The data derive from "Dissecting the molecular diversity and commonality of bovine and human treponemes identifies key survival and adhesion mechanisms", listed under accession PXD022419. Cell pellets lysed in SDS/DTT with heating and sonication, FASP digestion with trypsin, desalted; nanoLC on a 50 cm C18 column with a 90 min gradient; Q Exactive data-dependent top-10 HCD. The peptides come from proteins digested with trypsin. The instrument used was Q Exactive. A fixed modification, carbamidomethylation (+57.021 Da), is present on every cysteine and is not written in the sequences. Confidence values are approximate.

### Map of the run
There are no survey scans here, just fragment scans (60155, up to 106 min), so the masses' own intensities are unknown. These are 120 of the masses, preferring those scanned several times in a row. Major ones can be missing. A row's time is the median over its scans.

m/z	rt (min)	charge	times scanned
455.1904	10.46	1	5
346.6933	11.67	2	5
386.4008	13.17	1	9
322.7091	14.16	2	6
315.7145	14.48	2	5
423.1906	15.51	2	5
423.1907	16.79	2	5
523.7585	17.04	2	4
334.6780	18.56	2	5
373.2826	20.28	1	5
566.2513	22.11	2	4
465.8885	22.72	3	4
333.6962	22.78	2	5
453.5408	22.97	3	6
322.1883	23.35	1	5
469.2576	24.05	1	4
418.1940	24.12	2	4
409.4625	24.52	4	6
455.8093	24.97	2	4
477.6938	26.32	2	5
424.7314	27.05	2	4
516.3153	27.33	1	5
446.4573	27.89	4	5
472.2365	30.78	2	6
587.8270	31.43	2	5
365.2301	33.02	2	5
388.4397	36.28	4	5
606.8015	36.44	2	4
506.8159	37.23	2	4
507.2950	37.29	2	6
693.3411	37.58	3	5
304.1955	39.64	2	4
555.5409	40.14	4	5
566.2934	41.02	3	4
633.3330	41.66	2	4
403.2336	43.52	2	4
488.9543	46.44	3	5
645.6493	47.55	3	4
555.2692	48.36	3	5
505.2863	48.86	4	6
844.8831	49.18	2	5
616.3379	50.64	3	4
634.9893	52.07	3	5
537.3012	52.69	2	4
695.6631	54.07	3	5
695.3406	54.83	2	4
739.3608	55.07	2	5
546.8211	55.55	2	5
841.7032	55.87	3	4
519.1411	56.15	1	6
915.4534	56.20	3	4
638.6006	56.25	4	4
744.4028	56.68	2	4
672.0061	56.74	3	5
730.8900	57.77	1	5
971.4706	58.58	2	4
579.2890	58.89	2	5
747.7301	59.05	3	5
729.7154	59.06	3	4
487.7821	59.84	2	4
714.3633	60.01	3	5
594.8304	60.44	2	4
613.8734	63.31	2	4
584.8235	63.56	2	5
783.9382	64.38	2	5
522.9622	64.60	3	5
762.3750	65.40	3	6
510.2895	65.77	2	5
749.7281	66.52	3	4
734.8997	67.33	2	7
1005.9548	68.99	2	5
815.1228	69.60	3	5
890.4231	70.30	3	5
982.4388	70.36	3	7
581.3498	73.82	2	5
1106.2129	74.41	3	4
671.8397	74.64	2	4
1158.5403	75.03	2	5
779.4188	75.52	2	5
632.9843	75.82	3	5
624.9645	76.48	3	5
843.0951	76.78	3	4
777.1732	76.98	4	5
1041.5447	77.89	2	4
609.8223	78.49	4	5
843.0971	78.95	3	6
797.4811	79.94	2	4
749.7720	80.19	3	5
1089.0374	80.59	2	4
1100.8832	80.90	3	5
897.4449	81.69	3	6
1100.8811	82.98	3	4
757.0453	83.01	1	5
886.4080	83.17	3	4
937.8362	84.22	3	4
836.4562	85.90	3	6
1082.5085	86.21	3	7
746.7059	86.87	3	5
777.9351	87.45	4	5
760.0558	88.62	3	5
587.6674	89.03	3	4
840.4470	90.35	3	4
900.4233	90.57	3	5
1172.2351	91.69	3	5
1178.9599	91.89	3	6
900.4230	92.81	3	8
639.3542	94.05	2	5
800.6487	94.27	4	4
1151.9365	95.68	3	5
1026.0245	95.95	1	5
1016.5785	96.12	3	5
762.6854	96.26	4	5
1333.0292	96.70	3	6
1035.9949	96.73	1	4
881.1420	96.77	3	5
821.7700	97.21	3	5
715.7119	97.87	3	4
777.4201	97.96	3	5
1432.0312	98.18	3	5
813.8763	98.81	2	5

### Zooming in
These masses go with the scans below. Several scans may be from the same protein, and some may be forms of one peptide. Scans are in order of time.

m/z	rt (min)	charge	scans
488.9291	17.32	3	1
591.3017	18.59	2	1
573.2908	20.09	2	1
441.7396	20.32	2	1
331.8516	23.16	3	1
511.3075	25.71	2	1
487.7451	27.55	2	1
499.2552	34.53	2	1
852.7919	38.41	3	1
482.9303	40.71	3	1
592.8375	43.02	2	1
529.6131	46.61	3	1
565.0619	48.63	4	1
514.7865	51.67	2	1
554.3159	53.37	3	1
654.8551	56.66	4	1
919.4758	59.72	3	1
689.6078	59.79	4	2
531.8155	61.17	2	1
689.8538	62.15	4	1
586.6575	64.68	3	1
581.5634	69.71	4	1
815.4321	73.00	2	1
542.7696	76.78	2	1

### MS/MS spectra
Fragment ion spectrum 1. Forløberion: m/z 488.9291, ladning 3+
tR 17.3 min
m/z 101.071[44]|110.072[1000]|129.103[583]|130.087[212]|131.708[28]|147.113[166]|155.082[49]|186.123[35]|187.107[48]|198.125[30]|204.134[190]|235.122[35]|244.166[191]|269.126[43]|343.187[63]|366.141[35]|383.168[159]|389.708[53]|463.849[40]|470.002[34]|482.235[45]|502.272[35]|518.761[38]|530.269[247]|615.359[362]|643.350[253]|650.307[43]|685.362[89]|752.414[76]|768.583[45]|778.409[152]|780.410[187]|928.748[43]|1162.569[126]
Peaks accounted for: 147.113 [y1 +K], 204.134 [y2 +G], 685.362 [y7], 343.187 [y7^2+], 530.269 [b5], 643.350 [b6 +I], 780.410 [b7 +H], 1162.569 [b11], 129.103 [y1-H2O], 130.087 [y1-NH3], 186.123 [y2-H2O], 187.107 [y2-NH3], 101.071 [a1], 502.272 [a5], 615.359 [a6], 752.414 [a7], 155.082 [internal-PG], 269.126 [internal-PGN], 383.168 [internal-PGNN], 482.235 [internal-PGNNV], 110.072 [imm(H)]
Proposed sequence: QRGTSIHPGNNVGK
Confidence: 90%
Source protein: Large ribosomal subunit protein bL27 (rpmA, A0A0B7GYD3, Treponema phagedenis)

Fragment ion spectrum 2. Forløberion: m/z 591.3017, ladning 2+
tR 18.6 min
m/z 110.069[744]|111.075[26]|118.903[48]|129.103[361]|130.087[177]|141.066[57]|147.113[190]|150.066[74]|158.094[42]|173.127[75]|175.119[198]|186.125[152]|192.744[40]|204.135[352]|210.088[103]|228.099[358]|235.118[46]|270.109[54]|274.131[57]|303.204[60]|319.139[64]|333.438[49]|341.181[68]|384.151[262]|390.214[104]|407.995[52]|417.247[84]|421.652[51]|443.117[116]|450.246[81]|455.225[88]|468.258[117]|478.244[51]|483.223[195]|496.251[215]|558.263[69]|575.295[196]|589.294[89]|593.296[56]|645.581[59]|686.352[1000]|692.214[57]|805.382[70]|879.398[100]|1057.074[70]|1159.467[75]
Against scan 1, the neutral mass is about 283.18 Da lighter. Recurring here: that scan's y1 and y2. Moved by the same mass: that scan's b11 to 879.398 (b9 here).
Peaks accounted for: 147.113 [y1 +K], 204.135 [y2 +G], 303.204 [y3 +V], 417.247 [y4 +N], 589.294 [y6 +GN[+0.9840]], 686.352 [y7 +P], 496.251 [b5], 879.398 [b9], 129.103 [y1-H2O], 130.087 [y1-NH3], 186.125 [y2-H2O], 141.066 [b2-H2O], 228.099 [b3-H2O], 341.181 [b4-H2O], 478.244 [b5-H2O], 575.295 [b6-H2O], 468.258 [a5], 235.118 [internal-HP], 270.109 [internal-PGN[+0.9840]], 384.151 [internal-PGN[+0.9840]N], 483.223 [internal-PGN[+0.9840]NV]
Proposed sequence: GTSIHPGN[+0.9840]NVGK
Confidence: 85%
Competing matches: GTSIHPGNN[+0.9840]VGK (10%)
The site of the modification is ambiguous.
Source protein: Large ribosomal subunit protein bL27 (rpmA, A0A0B7GYD3, Treponema phagedenis)

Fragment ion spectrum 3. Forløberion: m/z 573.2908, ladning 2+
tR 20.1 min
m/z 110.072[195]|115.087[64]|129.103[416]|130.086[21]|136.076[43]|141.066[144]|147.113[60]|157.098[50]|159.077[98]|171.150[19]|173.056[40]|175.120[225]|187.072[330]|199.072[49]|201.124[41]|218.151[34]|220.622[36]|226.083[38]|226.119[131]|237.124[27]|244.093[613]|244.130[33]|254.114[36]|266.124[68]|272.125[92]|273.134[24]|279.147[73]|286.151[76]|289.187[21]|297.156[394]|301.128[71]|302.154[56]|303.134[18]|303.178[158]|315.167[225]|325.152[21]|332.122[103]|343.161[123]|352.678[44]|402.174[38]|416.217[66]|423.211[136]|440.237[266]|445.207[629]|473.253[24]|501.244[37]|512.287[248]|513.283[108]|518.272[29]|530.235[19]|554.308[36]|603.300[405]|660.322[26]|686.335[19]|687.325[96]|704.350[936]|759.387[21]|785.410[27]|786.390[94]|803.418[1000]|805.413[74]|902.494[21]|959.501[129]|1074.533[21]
Peaks accounted for: 175.120 [y1 +R], 303.178 [y2 +Q], 440.237 [y3 +H], 603.300 [y4 +Y], 704.350 [y5 +T], 352.678 [y5^2+], 803.418 [y6 +V], 902.494 [y7 +V], 959.501 [y8 +G], 1074.533 [y9 +D], 187.072 [b2 +AD], 244.093 [b3 +G], 343.161 [b4 +V], 286.151 [y2-NH3], 423.211 [y3-NH3], 686.335 [y5-H2O], 687.325 [y5-NH3], 785.410 [y6-H2O], 786.390 [y6-NH3], 226.083 [b3-H2O], 325.152 [b4-H2O], 159.077 [a2], 315.167 [a4], 129.103 [internal-GV-CO], 157.098 [internal-GV], 173.056 [internal-DG], 201.124 [internal-VT], 266.124 [internal-HQ], 272.125 [internal-DGV], 273.134 [internal-YH-CO], 301.128 [internal-YH], 501.244 [internal-VTYH], 530.235 [internal-TYHQ], 110.072 [imm(H)], 136.076 [imm(Y)]
Proposed sequence: ADGVVTYHQR
Confidence: 99%
Source protein: Large ribosomal subunit protein bL27 (rpmA, A0A0B7GYD3, Treponema phagedenis)

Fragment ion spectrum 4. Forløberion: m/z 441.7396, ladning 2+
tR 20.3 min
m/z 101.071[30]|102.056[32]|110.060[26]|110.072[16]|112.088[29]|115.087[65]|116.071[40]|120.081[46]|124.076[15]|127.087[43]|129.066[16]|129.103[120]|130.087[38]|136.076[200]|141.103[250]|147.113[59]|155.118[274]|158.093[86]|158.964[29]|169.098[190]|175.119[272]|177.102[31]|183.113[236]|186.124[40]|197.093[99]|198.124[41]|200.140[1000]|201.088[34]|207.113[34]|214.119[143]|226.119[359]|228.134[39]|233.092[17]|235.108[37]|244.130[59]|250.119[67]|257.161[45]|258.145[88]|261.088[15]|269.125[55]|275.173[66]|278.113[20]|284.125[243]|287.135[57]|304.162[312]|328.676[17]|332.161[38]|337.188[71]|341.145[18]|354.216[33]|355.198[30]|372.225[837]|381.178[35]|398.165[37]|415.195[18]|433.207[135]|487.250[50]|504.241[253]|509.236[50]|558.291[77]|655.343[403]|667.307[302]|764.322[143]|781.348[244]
Peaks accounted for: 147.113 [y1 +K], 275.173 [y2 +Q], 372.225 [y3 +P], 487.250 [y4 +D], 244.130 [y4^2+], 558.291 [y5 +A], 655.343 [y6 +P], 228.134 [b2 +NI], 129.103 [y1-H2O], 130.087 [y1-NH3], 257.161 [y2-H2O], 258.145 [y2-NH3], 354.216 [y3-H2O], 355.198 [y3-NH3], 200.140 [a2], 284.125 [internal-PAD], 341.145 [internal-DPQ], 381.178 [internal-PADP], 509.236 [internal-PADPQ], 101.071 [imm(Q)]
Proposed sequence: NIPADPQK
Confidence: 99%
Source protein: Uncharacterized protein (FUT82_10540, A0A0B7GX27, Treponema phagedenis)
Probable co-eluting peptide: VNYAEER/2 at m/z 440.71, with 175.119 [y1], 214.119 [b2], 304.162 [y2], 433.207 [y3], 504.241 [y4], 667.307 [y5], 781.348 [y6]

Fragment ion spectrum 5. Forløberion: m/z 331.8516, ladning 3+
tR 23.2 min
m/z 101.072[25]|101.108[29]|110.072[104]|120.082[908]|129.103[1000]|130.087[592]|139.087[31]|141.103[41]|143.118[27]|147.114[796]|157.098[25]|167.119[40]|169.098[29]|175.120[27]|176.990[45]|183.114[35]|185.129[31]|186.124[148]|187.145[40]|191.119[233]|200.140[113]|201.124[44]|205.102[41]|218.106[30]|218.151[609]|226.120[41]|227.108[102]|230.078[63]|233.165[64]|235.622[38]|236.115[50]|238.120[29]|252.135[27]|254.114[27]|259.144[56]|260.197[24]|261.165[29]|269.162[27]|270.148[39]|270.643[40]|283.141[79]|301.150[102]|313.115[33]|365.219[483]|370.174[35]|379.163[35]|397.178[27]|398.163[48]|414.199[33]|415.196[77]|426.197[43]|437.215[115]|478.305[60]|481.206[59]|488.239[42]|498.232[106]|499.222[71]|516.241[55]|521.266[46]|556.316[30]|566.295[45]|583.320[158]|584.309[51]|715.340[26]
Peaks accounted for: 147.114 [y1 +K], 218.151 [y2 +A], 365.219 [y3 +F], 183.114 [y3^2+], 478.305 [y4 +L], 270.148 [y7^3+ +DNT], 186.124 [b2 +GK], 301.150 [b3 +D], 415.196 [b4 +N], 516.241 [b5 +T], 129.103 [y1-H2O], 130.087 [y1-NH3], 200.140 [y2-H2O], 201.124 [y2-NH3], 169.098 [b2-NH3], 283.141 [b3-H2O], 498.232 [b5-H2O], 499.222 [b5-NH3], 230.078 [internal-DN], 101.108 [imm(K)], 120.082 [imm(F)]
Proposed sequence: GKDNTLFAK
Confidence: 99%
Source protein: Large ribosomal subunit protein bL27 (rpmA, A0A0B7GYD3, Treponema phagedenis)

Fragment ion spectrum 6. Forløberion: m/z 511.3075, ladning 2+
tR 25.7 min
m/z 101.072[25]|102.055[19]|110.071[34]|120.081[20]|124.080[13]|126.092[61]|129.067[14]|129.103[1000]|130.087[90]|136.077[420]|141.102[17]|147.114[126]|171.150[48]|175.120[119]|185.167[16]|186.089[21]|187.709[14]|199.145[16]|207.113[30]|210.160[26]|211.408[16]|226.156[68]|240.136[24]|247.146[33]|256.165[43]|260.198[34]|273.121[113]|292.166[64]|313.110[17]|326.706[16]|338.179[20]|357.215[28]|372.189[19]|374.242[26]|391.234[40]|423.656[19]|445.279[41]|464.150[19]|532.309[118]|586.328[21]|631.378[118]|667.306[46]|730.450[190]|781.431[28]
Peaks accounted for: 147.114 [y1 +K], 260.198 [y2 +L], 374.242 [y3 +N], 445.279 [y4 +A], 532.309 [y5 +S], 631.378 [y6 +V], 730.450 [y7 +V], 292.166 [b2 +YK], 391.234 [b3 +V], 129.103 [y1-H2O], 130.087 [y1-NH3], 357.215 [y3-NH3], 273.121 [internal-SAN], 372.189 [internal-VSAN], 136.077 [imm(Y)]
Proposed sequence: YKVVSANLK
Confidence: 99%
Source protein: Uncharacterized protein (FUT82_10540, A0A0B7GX27, Treponema phagedenis)

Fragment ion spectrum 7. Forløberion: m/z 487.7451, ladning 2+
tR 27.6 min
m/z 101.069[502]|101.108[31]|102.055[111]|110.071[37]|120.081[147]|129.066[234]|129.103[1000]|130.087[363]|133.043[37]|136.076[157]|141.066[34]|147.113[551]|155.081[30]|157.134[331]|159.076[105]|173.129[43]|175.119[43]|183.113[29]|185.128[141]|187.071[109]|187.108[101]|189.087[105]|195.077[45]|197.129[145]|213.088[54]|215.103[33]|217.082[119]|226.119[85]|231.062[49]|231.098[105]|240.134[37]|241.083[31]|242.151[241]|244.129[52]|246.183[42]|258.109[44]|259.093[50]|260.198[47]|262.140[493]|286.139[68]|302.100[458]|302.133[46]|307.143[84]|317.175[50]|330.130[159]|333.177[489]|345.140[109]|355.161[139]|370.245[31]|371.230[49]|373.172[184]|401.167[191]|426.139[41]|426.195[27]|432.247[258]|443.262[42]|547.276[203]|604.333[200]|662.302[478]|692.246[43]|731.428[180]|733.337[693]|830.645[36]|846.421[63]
Peaks accounted for: 147.113 [y1 +K], 262.140 [y2 +D], 333.177 [y3 +A], 432.247 [y4 +V], 547.276 [y5 +D], 662.302 [y6 +D], 733.337 [y7 +A], 846.421 [y8 +L], 129.066 [b2 +GA], 242.151 [b3 +L], 129.103 [y1-H2O], 130.087 [y1-NH3], 244.129 [y2-H2O], 101.069 [a2], 157.134 [internal-AL-CO], 159.076 [internal-AD-CO], 185.128 [internal-AL], 187.071 [internal-AD], 187.108 [internal-DV-CO], 215.103 [internal-DV], 231.062 [internal-DD], 286.139 [internal-DVA], 302.100 [internal-ADD], 330.130 [internal-DDV], 401.167 [internal-ADDV], 101.108 [imm(K)]
Proposed sequence: GALADDVADK
Confidence: 99%
Source protein: Uncharacterized protein (FUT82_10540, A0A0B7GX27, Treponema phagedenis)

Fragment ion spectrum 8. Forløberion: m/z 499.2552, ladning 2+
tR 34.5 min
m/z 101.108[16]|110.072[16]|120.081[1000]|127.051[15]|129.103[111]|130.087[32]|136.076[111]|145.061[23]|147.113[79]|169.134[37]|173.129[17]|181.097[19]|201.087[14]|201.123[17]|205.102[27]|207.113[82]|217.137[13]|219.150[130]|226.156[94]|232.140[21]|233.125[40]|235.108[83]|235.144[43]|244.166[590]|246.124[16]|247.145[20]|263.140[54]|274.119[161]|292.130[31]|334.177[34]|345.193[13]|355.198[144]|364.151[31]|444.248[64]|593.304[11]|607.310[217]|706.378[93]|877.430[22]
Peaks accounted for: 147.113 [y1 +K], 244.166 [y2 +P], 444.248 [y4 +AE], 607.310 [y5 +Y], 706.378 [y6 +V], 145.061 [b2 +GS], 292.130 [b3 +F], 129.103 [y1-H2O], 130.087 [y1-NH3], 226.156 [y2-H2O], 355.198 [y3-H2O], 127.051 [b2-H2O], 274.119 [b3-H2O], 201.087 [internal-AE], 207.113 [internal-SF-CO], 219.150 [internal-FV-CO], 235.108 [internal-SF], 235.144 [internal-VY-CO], 247.145 [internal-FV], 263.140 [internal-VY], 334.177 [internal-SFV], 364.151 [internal-YAE], 101.108 [imm(K)], 120.081 [imm(F)], 136.076 [imm(Y)]
Proposed sequence: GSFVYAEPK
Confidence: 99%
Source protein: Uncharacterized protein (FUT82_10540, A0A0B7GX27, Treponema phagedenis)

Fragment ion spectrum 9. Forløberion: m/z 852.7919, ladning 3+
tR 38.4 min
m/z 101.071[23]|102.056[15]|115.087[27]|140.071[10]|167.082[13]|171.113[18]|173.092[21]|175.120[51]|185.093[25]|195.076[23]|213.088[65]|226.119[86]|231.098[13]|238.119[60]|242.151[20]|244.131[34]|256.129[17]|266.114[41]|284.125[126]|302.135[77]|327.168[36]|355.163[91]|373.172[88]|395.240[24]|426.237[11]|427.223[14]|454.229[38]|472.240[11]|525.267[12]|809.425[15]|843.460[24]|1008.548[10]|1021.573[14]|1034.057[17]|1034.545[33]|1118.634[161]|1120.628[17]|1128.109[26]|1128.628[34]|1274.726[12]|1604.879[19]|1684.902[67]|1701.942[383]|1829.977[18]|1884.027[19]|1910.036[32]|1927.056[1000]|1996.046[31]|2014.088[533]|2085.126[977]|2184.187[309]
Peaks accounted for: 175.120 [y1 +R], 1021.573 [y10], 1118.634 [y11 +P], 1274.726 [y12 +R], 1604.879 [y16], 1701.942 [y17 +P], 1927.056 [y19 +PQ], 2014.088 [y20 +S], 2085.126 [y21 +A], 2184.187 [y22 +V], 1128.109 [y23^2+ +A], 231.098 [b2 +ET], 302.135 [b3 +A], 373.172 [b4 +A], 472.240 [b5 +V], 1684.902 [y17-NH3], 1910.036 [y19-NH3], 1034.057 [y21-H2O^2+], 1034.545 [y21-NH3^2+], 213.088 [b2-H2O], 284.125 [b3-H2O], 355.163 [b4-H2O], 454.229 [b5-H2O], 525.267 [b6-H2O], 102.056 [a1], 167.082 [internal-SP-H2O], 171.113 [internal-AV], 173.092 [internal-TA], 185.093 [internal-SP], 226.119 [internal-PQ], 238.119 [internal-ASP-H2O], 242.151 [internal-AAV], 244.131 [internal-TAA], 256.129 [internal-ASP], 327.168 [internal-APTG], 101.071 [imm(Q)]
Proposed sequence: ETAAVASPQPSATARPPVQAPTGPVR
Confidence: 99%
Source protein: Uncharacterized protein (FUT82_10540, A0A0B7GX27, Treponema phagedenis)

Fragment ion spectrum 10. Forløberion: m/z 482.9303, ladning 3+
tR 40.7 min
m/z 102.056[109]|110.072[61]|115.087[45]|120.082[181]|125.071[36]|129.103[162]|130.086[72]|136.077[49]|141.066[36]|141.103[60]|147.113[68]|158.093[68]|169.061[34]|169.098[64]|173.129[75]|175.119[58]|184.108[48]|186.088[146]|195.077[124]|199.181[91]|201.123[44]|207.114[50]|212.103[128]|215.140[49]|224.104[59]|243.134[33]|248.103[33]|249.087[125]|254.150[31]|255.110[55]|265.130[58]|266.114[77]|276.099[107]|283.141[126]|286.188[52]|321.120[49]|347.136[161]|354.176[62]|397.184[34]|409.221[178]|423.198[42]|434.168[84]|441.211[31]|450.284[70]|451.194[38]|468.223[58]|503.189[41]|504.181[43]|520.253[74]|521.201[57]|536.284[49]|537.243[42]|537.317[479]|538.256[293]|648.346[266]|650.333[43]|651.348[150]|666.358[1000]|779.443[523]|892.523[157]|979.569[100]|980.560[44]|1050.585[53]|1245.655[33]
Peaks accounted for: 147.113 [y1 +K], 450.284 [y3 +FR], 537.317 [y4 +S], 666.358 [y5 +E], 779.443 [y6 +I], 892.523 [y7 +L], 212.103 [b2 +NP], 283.141 [b3 +A], 397.184 [b4 +N], 468.223 [b5 +A], 129.103 [y1-H2O], 130.086 [y1-NH3], 286.188 [y2-NH3], 648.346 [y5-H2O], 195.077 [b2-NH3], 265.130 [b3-H2O], 266.114 [b3-NH3], 451.194 [b5-NH3], 537.243 [b6-H2O], 650.333 [b7-H2O], 184.108 [a2], 141.103 [internal-PA-CO], 158.093 [internal-AN-CO], 169.098 [internal-PA], 173.129 [internal-SL-CO], 186.088 [internal-AN], 201.123 [internal-SL], 215.140 [internal-IE-CO], 243.134 [internal-IE], 354.176 [internal-PANA], 441.211 [internal-PANAS], 520.253 [internal-ESFR], 102.056 [imm(E)], 120.082 [imm(F)]
Proposed sequence: NPANASLIESFRK
Confidence: 99%
Source protein: Uncharacterized protein (FUT82_10540, A0A0B7GX27, Treponema phagedenis)

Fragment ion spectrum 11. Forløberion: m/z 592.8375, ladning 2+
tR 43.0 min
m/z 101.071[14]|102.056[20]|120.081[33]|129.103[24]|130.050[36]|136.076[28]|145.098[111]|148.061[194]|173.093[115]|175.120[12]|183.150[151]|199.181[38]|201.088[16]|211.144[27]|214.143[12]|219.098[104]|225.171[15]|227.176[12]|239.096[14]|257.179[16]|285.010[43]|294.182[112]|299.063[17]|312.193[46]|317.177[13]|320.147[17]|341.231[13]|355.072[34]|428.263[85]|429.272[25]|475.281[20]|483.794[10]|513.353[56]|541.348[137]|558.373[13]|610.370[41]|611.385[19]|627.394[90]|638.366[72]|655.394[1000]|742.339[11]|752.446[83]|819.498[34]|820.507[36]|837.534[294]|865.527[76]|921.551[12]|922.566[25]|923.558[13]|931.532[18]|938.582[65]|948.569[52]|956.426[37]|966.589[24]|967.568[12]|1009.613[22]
Peaks accounted for: 148.061 [y1 +E], 219.098 [y2 +A], 320.147 [y3 +T], 341.231 [b3 +RLA], 428.263 [b4 +S], 541.348 [b5 +I], 655.394 [b6 +N], 752.446 [b7 +P], 865.527 [b8 +I], 966.589 [b9 +T], 483.794 [b9^2+], 130.050 [y1-H2O], 201.088 [y2-H2O], 638.366 [b6-NH3], 948.569 [b9-H2O], 475.281 [b9-NH3^2+], 513.353 [a5], 627.394 [a6], 837.534 [a8], 938.582 [a9], 145.098 [internal-TA-CO], 173.093 [internal-TA], 183.150 [internal-PI-CO], 211.144 [internal-PI], 294.182 [internal-PIT-H2O], 312.193 [internal-PIT], 102.056 [imm(E)]
Proposed sequence: RLASINPITAE
Confidence: 99%
Source protein: Large ribosomal subunit protein bL27 (rpmA, A0A0B7GYD3, Treponema phagedenis)

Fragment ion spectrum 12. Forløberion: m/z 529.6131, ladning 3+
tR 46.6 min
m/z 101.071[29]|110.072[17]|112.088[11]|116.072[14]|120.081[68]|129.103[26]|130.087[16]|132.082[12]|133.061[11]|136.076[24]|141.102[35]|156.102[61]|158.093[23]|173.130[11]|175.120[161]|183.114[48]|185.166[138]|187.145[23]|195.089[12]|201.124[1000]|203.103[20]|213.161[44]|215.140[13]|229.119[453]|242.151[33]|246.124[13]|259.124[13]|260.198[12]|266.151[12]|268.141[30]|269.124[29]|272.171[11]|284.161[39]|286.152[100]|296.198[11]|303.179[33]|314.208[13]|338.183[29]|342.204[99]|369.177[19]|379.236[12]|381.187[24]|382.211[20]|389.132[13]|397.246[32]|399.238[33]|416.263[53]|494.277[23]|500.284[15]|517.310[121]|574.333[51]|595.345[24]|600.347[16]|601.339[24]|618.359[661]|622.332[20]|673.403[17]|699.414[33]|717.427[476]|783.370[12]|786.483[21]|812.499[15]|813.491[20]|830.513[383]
Peaks accounted for: 260.198 [y2 +IK], 195.089 [b2 +HG], 381.187 [b4 +SV], 494.277 [b5 +I], 622.332 [b6 +Q], 129.103 [y1-H2O], 130.087 [y1-NH3], 101.071 [imm(Q)], 110.072 [imm(H)], 120.081 [imm(F)]
Proposed sequence: HGSVIQFAVSGEDIK
Confidence: 60%
Source protein: Uncharacterized protein (FUT82_10540, A0A0B7GX27, Treponema phagedenis), if the peptide is right
Probable co-eluting peptide: DILVTTIQR/2 at m/z 529.82, with 175.120 [y1], 229.119 [b2], 303.179 [y2], 342.204 [b3], 416.263 [y3], 517.310 [y4], 618.359 [y5], 717.427 [y6], 830.513 [y7]

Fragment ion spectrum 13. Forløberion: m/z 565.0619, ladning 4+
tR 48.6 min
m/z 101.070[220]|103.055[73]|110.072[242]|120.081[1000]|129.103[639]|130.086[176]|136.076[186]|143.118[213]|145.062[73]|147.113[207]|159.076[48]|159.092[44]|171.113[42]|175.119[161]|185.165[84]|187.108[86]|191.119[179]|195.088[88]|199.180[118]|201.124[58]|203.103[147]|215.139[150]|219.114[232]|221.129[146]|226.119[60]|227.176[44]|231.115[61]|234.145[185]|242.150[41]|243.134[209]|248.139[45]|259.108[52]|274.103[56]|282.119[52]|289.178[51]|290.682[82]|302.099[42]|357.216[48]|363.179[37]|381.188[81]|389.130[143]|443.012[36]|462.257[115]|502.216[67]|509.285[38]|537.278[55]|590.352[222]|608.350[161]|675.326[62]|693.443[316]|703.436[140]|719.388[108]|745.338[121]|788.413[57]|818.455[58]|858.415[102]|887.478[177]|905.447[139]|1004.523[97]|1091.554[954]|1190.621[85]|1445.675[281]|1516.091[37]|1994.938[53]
Peaks accounted for: 147.113 [y1 +K], 234.145 [y2 +S], 462.257 [y4 +DL], 590.352 [y5 +K], 703.436 [y6 +I], 1004.523 [y9 +GED], 1091.554 [y10 +S], 1190.621 [y11 +V], 509.285 [b5], 608.350 [b6 +V], 129.103 [y1-H2O], 130.086 [y1-NH3], 537.278 [y10-H2O^2+], 274.103 [internal-SGE], 282.119 [internal-HGS], 302.099 [internal-GED], 357.216 [internal-DIK], 381.188 [internal-HGSV], 389.130 [internal-SGED], 101.070 [imm(Q)], 110.072 [imm(H)], 120.081 [imm(F)]
Proposed sequence: VKHGSVIQFAVSGEDIKDLSK
Confidence: 99%
Source protein: Uncharacterized protein (FUT82_10540, A0A0B7GX27, Treponema phagedenis)

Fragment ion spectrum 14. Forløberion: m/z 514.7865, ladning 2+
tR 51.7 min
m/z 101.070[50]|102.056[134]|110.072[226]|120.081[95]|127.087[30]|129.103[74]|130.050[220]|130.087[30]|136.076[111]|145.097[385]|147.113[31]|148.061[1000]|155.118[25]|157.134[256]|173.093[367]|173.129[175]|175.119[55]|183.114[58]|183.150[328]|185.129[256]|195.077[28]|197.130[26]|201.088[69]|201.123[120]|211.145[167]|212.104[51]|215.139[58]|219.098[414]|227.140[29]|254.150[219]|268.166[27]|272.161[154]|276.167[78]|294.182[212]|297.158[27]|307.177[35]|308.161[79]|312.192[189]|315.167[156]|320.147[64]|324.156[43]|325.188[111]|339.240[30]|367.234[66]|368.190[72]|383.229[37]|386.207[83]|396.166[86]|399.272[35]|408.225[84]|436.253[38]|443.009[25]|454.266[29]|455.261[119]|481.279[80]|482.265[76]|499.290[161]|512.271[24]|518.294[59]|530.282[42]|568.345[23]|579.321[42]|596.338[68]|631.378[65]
Compared with scan 11, the neutral mass is about 156.10 Da lighter. Recurring here: that scan's y1, y2 and y3. Shifted by that mass: that scan's b3 to 185.129 (b2 here), b4 to 272.161 (b3 here), b6 to 499.290 (b5 here), b7 to 596.338 (b6 here).
Peaks accounted for: 148.061 [y1 +E], 219.098 [y2 +A], 320.147 [y3 +T], 530.282 [y5 +PI], 185.129 [b2 +LA], 272.161 [b3 +S], 499.290 [b5 +IN], 596.338 [b6 +P], 130.050 [y1-H2O], 201.088 [y2-H2O], 512.271 [y5-H2O], 254.150 [b3-H2O], 367.234 [b4-H2O], 481.279 [b5-H2O], 482.265 [b5-NH3], 579.321 [b6-NH3], 157.134 [a2], 568.345 [a6], 145.097 [internal-TA-CO], 173.093 [internal-TA], 173.129 [internal-SI-CO], 183.114 [internal-SI-H2O], 183.150 [internal-PI-CO], 197.130 [internal-IT-H2O], 201.123 [internal-SI], 211.145 [internal-PI], 212.104 [internal-NP], 215.139 [internal-IT], 294.182 [internal-PIT-H2O], 297.158 [internal-SIN-H2O], 312.192 [internal-PIT], 315.167 [internal-SIN], 325.188 [internal-INP], 383.229 [internal-PITA], 386.207 [internal-ASIN], 102.056 [imm(E)]
Proposed sequence: LASINPITAE
Confidence: 99%
Source protein: Large ribosomal subunit protein bL27 (rpmA, A0A0B7GYD3, Treponema phagedenis)

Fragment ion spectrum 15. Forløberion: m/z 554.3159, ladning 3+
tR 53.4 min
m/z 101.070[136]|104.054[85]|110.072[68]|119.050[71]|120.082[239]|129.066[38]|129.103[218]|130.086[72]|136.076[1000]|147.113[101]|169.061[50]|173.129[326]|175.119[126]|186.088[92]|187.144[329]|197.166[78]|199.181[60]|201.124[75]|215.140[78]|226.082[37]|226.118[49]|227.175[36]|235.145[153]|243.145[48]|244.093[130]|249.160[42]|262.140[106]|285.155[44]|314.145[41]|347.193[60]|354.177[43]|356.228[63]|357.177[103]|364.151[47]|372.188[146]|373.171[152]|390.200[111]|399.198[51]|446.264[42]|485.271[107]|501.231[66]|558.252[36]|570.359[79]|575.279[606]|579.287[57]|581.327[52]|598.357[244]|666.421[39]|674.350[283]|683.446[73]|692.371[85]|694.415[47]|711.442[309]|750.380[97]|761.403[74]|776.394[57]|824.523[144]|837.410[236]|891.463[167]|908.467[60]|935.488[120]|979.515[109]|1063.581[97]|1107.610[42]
Peaks accounted for: 147.113 [y1 +K], 262.140 [y2 +D], 390.200 [y3 +Q], 575.279 [y5 +GQ], 674.350 [y6 +V], 837.410 [y7 +Y], 1063.581 [y9 +LI], 243.145 [b2 +KN], 372.188 [b3 +E], 485.271 [b4 +L], 598.357 [b5 +L], 711.442 [b6 +L], 356.228 [b6^2+], 824.523 [b7 +I], 129.103 [y1-H2O], 130.086 [y1-NH3], 373.171 [y3-NH3], 501.231 [y4-NH3], 558.252 [y5-NH3], 226.118 [b2-NH3], 354.177 [b3-H2O], 581.327 [b5-NH3], 694.415 [b6-NH3], 570.359 [a5], 683.446 [a6], 186.088 [internal-GQ], 199.181 [internal-LL-CO], 226.082 [internal-NE-H2O], 227.175 [internal-LL], 244.093 [internal-NE], 285.155 [internal-VGQ], 314.145 [internal-GQQ], 357.177 [internal-NEL], 101.070 [imm(Q)], 136.076 [imm(Y)]
Proposed sequence: KNELLLIYVGQQDK
Confidence: 99%
Source protein: Uncharacterized protein (FUT82_10540, A0A0B7GX27, Treponema phagedenis)

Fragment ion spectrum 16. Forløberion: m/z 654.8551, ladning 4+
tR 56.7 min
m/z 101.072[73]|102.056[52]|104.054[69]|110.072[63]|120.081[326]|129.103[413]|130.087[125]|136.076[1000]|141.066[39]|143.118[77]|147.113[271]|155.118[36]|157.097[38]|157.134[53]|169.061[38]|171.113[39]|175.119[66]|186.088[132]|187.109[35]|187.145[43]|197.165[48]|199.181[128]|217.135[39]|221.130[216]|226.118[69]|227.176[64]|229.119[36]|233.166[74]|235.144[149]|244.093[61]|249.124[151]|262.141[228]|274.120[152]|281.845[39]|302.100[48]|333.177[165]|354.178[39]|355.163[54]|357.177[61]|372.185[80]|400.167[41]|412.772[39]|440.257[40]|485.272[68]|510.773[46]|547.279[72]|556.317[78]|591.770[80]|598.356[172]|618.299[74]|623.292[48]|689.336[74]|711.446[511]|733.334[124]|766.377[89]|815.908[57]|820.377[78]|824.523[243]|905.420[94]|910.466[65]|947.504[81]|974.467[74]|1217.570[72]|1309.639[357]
Against scan 15, the neutral mass is about 955.47 Da heavier. Shared peaks include scan 15's b3, b4, b5, b6, b7, y1 and y2.
Peaks accounted for: 147.113 [y1 +K], 262.141 [y2 +D], 333.177 [y3 +A], 547.279 [y5 +DV], 733.334 [y7 +AD], 974.467 [y10 +GAL], 372.185 [b3 +KNE], 485.272 [b4 +L], 598.356 [b5 +L], 711.446 [b6 +L], 824.523 [b7 +I], 412.772 [b7^2+], 129.103 [y1-H2O], 130.087 [y1-NH3], 226.118 [b2-NH3], 354.178 [b3-H2O], 355.163 [b3-NH3], 143.118 [internal-VA-CO], 157.097 [internal-VG], 171.113 [internal-VA], 186.088 [internal-GQ], 199.181 [internal-LL-CO], 227.176 [internal-LL], 244.093 [internal-NE], 302.100 [internal-ADD], 357.177 [internal-NEL], 101.072 [imm(Q)], 102.056 [imm(E)], 136.076 [imm(Y)]
Proposed sequence: KNELLLIYVGQQDKGALADDVADK
Confidence: 90%
Source protein: Uncharacterized protein (FUT82_10540, A0A0B7GX27, Treponema phagedenis)

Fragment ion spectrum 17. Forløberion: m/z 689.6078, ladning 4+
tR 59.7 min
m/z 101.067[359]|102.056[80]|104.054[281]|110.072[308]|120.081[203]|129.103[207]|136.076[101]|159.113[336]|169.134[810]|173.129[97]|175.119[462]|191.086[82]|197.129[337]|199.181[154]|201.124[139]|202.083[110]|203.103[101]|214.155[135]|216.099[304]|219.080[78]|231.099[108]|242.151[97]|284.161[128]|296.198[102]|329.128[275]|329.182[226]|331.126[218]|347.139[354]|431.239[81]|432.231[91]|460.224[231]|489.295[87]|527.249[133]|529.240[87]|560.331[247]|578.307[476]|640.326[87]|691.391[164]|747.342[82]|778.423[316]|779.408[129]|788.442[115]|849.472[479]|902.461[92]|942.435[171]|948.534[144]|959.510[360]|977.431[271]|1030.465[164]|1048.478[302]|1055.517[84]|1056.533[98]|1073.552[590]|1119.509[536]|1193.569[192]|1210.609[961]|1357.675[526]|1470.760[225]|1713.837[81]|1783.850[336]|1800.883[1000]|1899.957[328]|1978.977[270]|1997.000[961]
Peaks accounted for: 175.119 [y1 +R], 489.295 [y3 +WK], 560.331 [y4 +A], 788.442 [y6 +VE], 959.510 [y8 +GN], 1073.552 [y9 +N], 1210.609 [y10 +H], 1357.675 [y11 +F], 1470.760 [y12 +L], 1713.837 [y14 +NE], 1800.883 [y15 +S], 1899.957 [y16 +V], 1997.000 [y17 +P], 219.080 [b2 +MS], 347.139 [b3 +Q], 460.224 [b4 +L], 1056.533 [y9-NH3], 1783.850 [y15-NH3], 1978.977 [y17-H2O], 329.128 [b3-H2O], 191.086 [a2], 432.231 [a4], 169.134 [internal-VP-CO], 173.129 [internal-IS-CO], 197.129 [internal-VP], 201.124 [internal-IS], 202.083 [internal-SN], 214.155 [internal-QL-CO], 216.099 [internal-SQ], 242.151 [internal-QL], 284.161 [internal-SVP], 296.198 [internal-VPV], 329.182 [internal-SQL], 331.126 [internal-SNE], 527.249 [internal-PVSNE], 640.326 [internal-PVSNEL], 102.056 [imm(E)], 104.054 [imm(M)], 110.072 [imm(H)], 120.081 [imm(F)]
Proposed sequence: MSQLISVPVSNELFHNGNVEAWKR
Confidence: 99%
Source protein: Uncharacterized protein (FUT82_10540, A0A0B7GX27, Treponema phagedenis)
Probable co-eluting peptide: TEAERFDQAAVASIFQAGR/3 at m/z 689.68, with 231.099 [b2], 431.239 [y4], 578.307 [y5], 691.391 [y6], 778.423 [y7], 977.431 [b8], 1048.478 [b9], 1119.509 [b10]

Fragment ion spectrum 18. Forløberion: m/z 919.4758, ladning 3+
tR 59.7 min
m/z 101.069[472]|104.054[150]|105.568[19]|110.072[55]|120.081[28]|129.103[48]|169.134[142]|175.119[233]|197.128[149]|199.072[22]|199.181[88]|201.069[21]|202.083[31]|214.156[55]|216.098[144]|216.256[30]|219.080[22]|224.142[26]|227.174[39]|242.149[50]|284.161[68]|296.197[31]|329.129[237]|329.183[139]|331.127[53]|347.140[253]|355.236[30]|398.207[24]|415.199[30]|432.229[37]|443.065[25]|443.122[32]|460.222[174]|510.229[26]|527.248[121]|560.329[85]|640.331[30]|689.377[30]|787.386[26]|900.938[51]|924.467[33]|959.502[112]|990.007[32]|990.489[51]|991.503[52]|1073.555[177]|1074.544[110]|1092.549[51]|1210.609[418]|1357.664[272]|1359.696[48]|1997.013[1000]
Peaks accounted for: 175.119 [y1 +R], 560.329 [y4 +AWK], 689.377 [y5 +E], 959.502 [y8 +GNV], 1073.555 [y9 +N], 1210.609 [y10 +H], 1357.664 [y11 +F], 900.938 [y15^2+], 1997.013 [y17 +PV], 219.080 [b2 +MS], 347.140 [b3 +Q], 460.222 [b4 +L], 990.007 [y17-H2O^2+], 990.489 [y17-NH3^2+], 201.069 [b2-H2O], 329.129 [b3-H2O], 432.229 [a4], 169.134 [internal-VP-CO], 197.128 [internal-VP], 199.181 [internal-LI-CO], 202.083 [internal-SN], 214.156 [internal-QL-CO], 216.098 [internal-SQ], 227.174 [internal-LI], 242.149 [internal-QL], 284.161 [internal-SVP], 296.197 [internal-VPV], 329.183 [internal-SQL], 331.127 [internal-SNE], 355.236 [internal-QLI], 527.248 [internal-PVSNE], 640.331 [internal-PVSNEL], 104.054 [imm(M)], 110.072 [imm(H)], 120.081 [imm(F)]
Proposed sequence: MSQLISVPVSNELFHNGNVEAWKR at M+1
Confidence: 99%
Source protein: Uncharacterized protein (FUT82_10540, A0A0B7GX27, Treponema phagedenis)

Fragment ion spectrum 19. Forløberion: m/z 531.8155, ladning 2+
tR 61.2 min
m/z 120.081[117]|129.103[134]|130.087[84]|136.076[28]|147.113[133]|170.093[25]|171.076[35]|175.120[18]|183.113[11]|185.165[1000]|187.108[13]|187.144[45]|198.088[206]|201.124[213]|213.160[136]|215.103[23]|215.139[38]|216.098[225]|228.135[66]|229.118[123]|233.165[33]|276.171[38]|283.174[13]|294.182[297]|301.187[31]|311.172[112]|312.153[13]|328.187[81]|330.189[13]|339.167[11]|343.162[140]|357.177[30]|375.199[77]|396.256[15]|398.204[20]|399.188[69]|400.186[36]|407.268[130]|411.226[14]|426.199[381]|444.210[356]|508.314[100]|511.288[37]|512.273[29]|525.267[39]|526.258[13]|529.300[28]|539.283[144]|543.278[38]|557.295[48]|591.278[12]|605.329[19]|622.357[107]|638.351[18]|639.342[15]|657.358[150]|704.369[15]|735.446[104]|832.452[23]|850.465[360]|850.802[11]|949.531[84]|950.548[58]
Peaks accounted for: 147.113 [y1 +K], 294.182 [y2 +F], 407.268 [y3 +L], 508.314 [y4 +T], 622.357 [y5 +N], 735.446 [y6 +I], 850.465 [y7 +D], 949.531 [y8 +V], 213.160 [b2 +IV], 328.187 [b3 +D], 129.103 [y1-H2O], 130.087 [y1-NH3], 276.171 [y2-H2O], 605.329 [y5-NH3], 832.452 [y7-H2O], 638.351 [b6-H2O], 639.342 [b6-NH3], 185.165 [a2], 187.108 [internal-VD-CO], 187.144 [internal-TL-CO], 198.088 [internal-NT-H2O], 201.124 [internal-DI-CO], 215.103 [internal-VD], 215.139 [internal-TL], 216.098 [internal-NT], 228.135 [internal-IN], 229.118 [internal-DI], 343.162 [internal-DIN], 444.210 [internal-DINT], 120.081 [imm(F)]
Proposed sequence: IVDINTLFK
Confidence: 99%
Source protein: Uncharacterized protein (FUT82_10540, A0A0B7GX27, Treponema phagedenis)

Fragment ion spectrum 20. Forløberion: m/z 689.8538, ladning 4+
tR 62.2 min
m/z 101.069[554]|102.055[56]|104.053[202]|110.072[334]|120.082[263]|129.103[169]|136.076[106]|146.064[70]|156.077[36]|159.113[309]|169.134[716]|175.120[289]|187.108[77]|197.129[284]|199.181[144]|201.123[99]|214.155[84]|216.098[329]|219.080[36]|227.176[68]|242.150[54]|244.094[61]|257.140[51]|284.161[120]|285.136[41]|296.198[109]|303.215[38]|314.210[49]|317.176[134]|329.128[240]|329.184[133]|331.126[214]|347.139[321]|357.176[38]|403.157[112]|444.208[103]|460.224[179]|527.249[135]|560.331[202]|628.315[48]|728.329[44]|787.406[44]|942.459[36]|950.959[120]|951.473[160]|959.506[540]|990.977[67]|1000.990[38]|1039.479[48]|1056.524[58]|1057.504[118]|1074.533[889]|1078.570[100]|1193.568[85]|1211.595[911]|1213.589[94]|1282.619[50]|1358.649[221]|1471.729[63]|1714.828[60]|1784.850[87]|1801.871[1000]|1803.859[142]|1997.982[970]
Compared with scan 17, this peptide measures about 0.98 Da heavier. Shared peaks include scan 17's b2, b3, b4, y1, y4 and y8. Moved by the same mass: scan 17's y9 to 1074.533, y10 to 1211.595, y11 to 1358.649, y12 to 1471.729, y14 to 1714.828.
Peaks accounted for: 175.120 [y1 +R], 303.215 [y2 +K], 560.331 [y4 +AW], 959.506 [y8], 1074.533 [y9 +N[+0.9840]], 1211.595 [y10 +H], 1358.649 [y11 +F], 1471.729 [y12 +L], 1714.828 [y14 +NE], 1801.871 [y15 +S], 950.959 [y16^2+ +V], 1997.982 [y17 +P], 219.080 [b2 +MS], 347.139 [b3 +Q], 460.224 [b4 +L], 1056.524 [y9-H2O], 1057.504 [y9-NH3], 1193.568 [y10-H2O], 1784.850 [y15-NH3], 942.459 [y16-NH3^2+], 990.977 [y17-NH3^2+], 329.128 [b3-H2O], 1282.619 [b23-H2O^2+], 159.113 [internal-SV-CO], 169.134 [internal-VP-CO], 187.108 [internal-SV], 197.129 [internal-VP], 199.181 [internal-LI-CO], 201.123 [internal-IS], 214.155 [internal-QL-CO], 216.098 [internal-SQ], 227.176 [internal-LI], 242.150 [internal-QL], 244.094 [internal-NE], 257.140 [internal-FH-CO], 284.161 [internal-SVP], 285.136 [internal-FH], 296.198 [internal-VPV], 314.210 [internal-LIS], 329.184 [internal-SQL], 331.126 [internal-SNE], 357.176 [internal-NEL], 444.208 [internal-SNEL], 527.249 [internal-PVSNE], 102.055 [imm(E)], 104.053 [imm(M)], 110.072 [imm(H)], 120.082 [imm(F)]
Proposed sequence: MSQLISVPVSNELFHN[+0.9840]GNVEAWKR
Confidence: 99%
Source protein: Uncharacterized protein (FUT82_10540, A0A0B7GX27, Treponema phagedenis)

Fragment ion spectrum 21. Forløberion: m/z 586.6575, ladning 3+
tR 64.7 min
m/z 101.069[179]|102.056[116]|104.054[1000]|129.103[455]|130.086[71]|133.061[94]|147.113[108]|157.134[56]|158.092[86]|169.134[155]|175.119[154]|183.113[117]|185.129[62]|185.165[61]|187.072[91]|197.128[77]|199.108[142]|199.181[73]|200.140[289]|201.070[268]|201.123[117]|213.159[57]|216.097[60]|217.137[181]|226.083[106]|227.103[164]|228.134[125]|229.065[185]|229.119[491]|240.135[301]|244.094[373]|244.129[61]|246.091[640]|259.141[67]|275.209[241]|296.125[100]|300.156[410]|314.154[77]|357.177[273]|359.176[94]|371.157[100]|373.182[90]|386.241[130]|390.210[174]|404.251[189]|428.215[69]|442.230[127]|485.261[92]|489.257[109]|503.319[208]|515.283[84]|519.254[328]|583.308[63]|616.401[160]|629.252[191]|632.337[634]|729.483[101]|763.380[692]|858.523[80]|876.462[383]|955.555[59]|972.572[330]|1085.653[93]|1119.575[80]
Peaks accounted for: 147.113 [y1 +K], 275.209 [y2 +K], 404.251 [y3 +E], 503.319 [y4 +V], 616.401 [y5 +L], 729.483 [y6 +L], 858.523 [y7 +E], 972.572 [y8 +N], 1085.653 [y9 +I], 246.091 [b2 +MN], 359.176 [b3 +I], 129.103 [y1-H2O], 130.086 [y1-NH3], 386.241 [y3-H2O], 955.555 [y8-NH3], 229.065 [b2-NH3], 357.177 [internal-DQI], 428.215 [internal-IADQ], 101.069 [imm(Q)], 102.056 [imm(E)], 104.054 [imm(M)]
Proposed sequence: MNIADQINELLVEKK
Confidence: 99%
Source protein: Uncharacterized protein (FUT82_10540, A0A0B7GX27, Treponema phagedenis)
Probable co-eluting peptide: IDALPESGVLMLENTR/3 at m/z 586.64, with 175.119 [y1], 229.119 [b2], 300.156 [b3], 390.210 [y3], 519.254 [y4], 632.337 [y5], 763.380 [y6], 876.462 [y7]

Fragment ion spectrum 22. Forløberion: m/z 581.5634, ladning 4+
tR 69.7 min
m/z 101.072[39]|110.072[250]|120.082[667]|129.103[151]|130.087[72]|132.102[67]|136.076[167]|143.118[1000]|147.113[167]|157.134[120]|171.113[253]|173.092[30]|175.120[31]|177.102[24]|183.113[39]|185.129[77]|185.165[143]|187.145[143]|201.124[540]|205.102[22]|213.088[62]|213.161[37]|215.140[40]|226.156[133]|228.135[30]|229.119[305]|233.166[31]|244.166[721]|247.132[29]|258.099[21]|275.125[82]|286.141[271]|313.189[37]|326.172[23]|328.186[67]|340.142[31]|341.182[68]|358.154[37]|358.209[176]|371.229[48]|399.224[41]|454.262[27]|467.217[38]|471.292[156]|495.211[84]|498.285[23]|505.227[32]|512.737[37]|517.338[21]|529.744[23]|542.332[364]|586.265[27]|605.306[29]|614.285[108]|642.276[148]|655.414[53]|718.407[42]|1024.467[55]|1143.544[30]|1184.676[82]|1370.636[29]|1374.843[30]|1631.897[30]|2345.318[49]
Peaks accounted for: 147.113 [y1 +K], 244.166 [y2 +P], 358.209 [y3 +N], 471.292 [y4 +I], 542.332 [y5 +A], 655.414 [y6 +L], 1184.676 [y11], 171.113 [b2 +GI], 286.141 [b3 +D], 399.224 [b4 +L], 129.103 [y1-H2O], 130.087 [y1-NH3], 226.156 [y2-H2O], 341.182 [y3-NH3], 454.262 [y4-NH3], 143.118 [a2], 371.229 [a4], 157.134 [internal-LA-CO], 185.129 [internal-LA], 185.165 [internal-LV-CO], 201.124 [internal-ID-CO], 213.088 [internal-PD], 213.161 [internal-LV], 228.135 [internal-IN], 229.119 [internal-ID], 247.132 [internal-HH-CO], 275.125 [internal-HH], 326.172 [internal-PDL], 328.186 [internal-DLV], 358.154 [internal-GYH], 495.211 [internal-GYHH], 110.072 [imm(H)], 120.082 [imm(F)], 136.076 [imm(Y)]
Proposed sequence: GIDLVFGYHHPDLGFLAINPK
Confidence: 99%
Source protein: Uncharacterized protein (FUT82_10540, A0A0B7GX27, Treponema phagedenis)

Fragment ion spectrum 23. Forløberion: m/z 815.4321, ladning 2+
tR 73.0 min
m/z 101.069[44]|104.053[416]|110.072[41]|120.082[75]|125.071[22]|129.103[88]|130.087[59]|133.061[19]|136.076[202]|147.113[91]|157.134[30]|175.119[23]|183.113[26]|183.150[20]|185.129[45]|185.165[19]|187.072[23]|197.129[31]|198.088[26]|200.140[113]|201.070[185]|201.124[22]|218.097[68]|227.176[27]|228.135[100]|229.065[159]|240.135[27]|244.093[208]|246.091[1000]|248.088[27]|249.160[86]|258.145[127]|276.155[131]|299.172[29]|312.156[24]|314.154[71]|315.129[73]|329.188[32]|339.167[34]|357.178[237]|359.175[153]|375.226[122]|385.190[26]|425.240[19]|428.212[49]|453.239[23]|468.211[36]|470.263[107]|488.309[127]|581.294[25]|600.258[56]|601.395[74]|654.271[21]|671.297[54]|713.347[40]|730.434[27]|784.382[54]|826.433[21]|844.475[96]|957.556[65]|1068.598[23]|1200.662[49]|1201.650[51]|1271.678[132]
Compared with scan 21, this peptide measures about 128.10 Da lighter. Shared peaks include scan 21's b2, b3 and y1. Moved by the same mass: scan 21's y3 to 276.155 (y2 here), y4 to 375.226 (y3 here), y5 to 488.309 (y4 here), y6 to 601.395 (y5 here), y7 to 730.434 (y6 here).
Peaks accounted for: 147.113 [y1 +K], 276.155 [y2 +E], 375.226 [y3 +V], 488.309 [y4 +L], 601.395 [y5 +L], 730.434 [y6 +E], 844.475 [y7 +N], 957.556 [y8 +I], 1200.662 [y10 +DQ], 1271.678 [y11 +A], 246.091 [b2 +MN], 359.175 [b3 +I], 129.103 [y1-H2O], 130.087 [y1-NH3], 258.145 [y2-H2O], 1068.598 [y9-NH3], 229.065 [b2-NH3], 218.097 [a2], 157.134 [internal-IA-CO], 185.129 [internal-IA], 187.072 [internal-AD], 200.140 [internal-NI-CO], 227.176 [internal-LL], 228.135 [internal-NI], 244.093 [internal-DQ], 299.172 [internal-NIA], 315.129 [internal-ADQ], 357.178 [internal-DQI], 428.212 [internal-IADQ], 470.263 [internal-INEL], 104.053 [imm(M)]
Proposed sequence: MNIADQINELLVEK
Confidence: 99%
Source protein: Uncharacterized protein (FUT82_10540, A0A0B7GX27, Treponema phagedenis)

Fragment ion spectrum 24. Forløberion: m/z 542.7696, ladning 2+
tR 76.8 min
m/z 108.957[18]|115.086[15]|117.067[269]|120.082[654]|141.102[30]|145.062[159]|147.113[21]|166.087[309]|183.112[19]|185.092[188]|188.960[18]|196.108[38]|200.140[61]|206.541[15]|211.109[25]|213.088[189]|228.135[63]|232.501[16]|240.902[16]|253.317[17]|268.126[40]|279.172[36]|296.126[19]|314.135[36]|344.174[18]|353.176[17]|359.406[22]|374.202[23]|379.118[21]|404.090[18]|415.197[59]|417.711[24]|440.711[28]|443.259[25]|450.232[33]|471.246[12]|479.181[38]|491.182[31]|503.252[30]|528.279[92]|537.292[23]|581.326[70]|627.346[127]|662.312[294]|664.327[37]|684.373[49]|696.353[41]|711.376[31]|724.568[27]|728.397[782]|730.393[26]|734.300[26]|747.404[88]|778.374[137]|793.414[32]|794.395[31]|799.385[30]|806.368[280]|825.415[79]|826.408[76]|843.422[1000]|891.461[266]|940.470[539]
Peaks accounted for: -
Proposed sequence: unknown

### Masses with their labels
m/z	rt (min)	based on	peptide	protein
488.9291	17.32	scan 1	QRGTSIHPGNNVGK	rpmA
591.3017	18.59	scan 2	GTSIHPGN[+0.9840]NVGK (site uncertain)	rpmA
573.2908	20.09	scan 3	ADGVVTYHQR	rpmA
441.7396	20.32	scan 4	NIPADPQK	Uncharacterized protein (A0A0B7GX27)
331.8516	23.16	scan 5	GKDNTLFAK	rpmA
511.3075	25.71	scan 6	YKVVSANLK	Uncharacterized protein (A0A0B7GX27)
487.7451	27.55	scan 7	GALADDVADK	Uncharacterized protein (A0A0B7GX27)
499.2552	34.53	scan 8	GSFVYAEPK	Uncharacterized protein (A0A0B7GX27)
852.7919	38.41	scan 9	ETAAVASPQPSATARPPVQAPTGPVR	Uncharacterized protein (A0A0B7GX27)
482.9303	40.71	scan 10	NPANASLIESFRK	Uncharacterized protein (A0A0B7GX27)
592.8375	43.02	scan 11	RLASINPITAE	rpmA
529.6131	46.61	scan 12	HGSVIQFAVSGEDIK (uncertain)	Uncharacterized protein (A0A0B7GX27), if the peptide is right
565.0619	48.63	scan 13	VKHGSVIQFAVSGEDIKDLSK	Uncharacterized protein (A0A0B7GX27)
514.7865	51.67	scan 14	LASINPITAE	rpmA
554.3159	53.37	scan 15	KNELLLIYVGQQDK	Uncharacterized protein (A0A0B7GX27)
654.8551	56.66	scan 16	KNELLLIYVGQQDKGALADDVADK	Uncharacterized protein (A0A0B7GX27)
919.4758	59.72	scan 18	MSQLISVPVSNELFHNGNVEAWKR at M+1	Uncharacterized protein (A0A0B7GX27)
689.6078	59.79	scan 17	MSQLISVPVSNELFHNGNVEAWKR	Uncharacterized protein (A0A0B7GX27)
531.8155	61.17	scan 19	IVDINTLFK	Uncharacterized protein (A0A0B7GX27)
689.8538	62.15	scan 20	MSQLISVPVSNELFHN[+0.9840]GNVEAWKR	Uncharacterized protein (A0A0B7GX27)
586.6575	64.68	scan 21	MNIADQINELLVEKK	Uncharacterized protein (A0A0B7GX27)
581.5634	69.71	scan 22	GIDLVFGYHHPDLGFLAINPK	Uncharacterized protein (A0A0B7GX27)
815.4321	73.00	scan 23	MNIADQINELLVEK	Uncharacterized protein (A0A0B7GX27)
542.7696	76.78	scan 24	unknown	-

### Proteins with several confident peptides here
- Scans 1, 2, 3, 5, 11 and 14: 6 peptides of Large ribosomal subunit protein bL27 (rpmA, A0A0B7GYD3, Treponema phagedenis). These scans cover residues 40-72 and 76-86 of its 86 residues.
- Scans 4, 6, 7, 8, 9, 10, 13, 15, 16, 17, 18, 19, 20, 21, 22 and 23: 14 peptides of Uncharacterized protein (FUT82_10540, A0A0B7GX27, Treponema phagedenis). These scans cover residues 38-52, 72-88, 98-154, 177-185, 208-257, 280-288 and 292-312 of its 340 residues. Scan 12 may belong here too.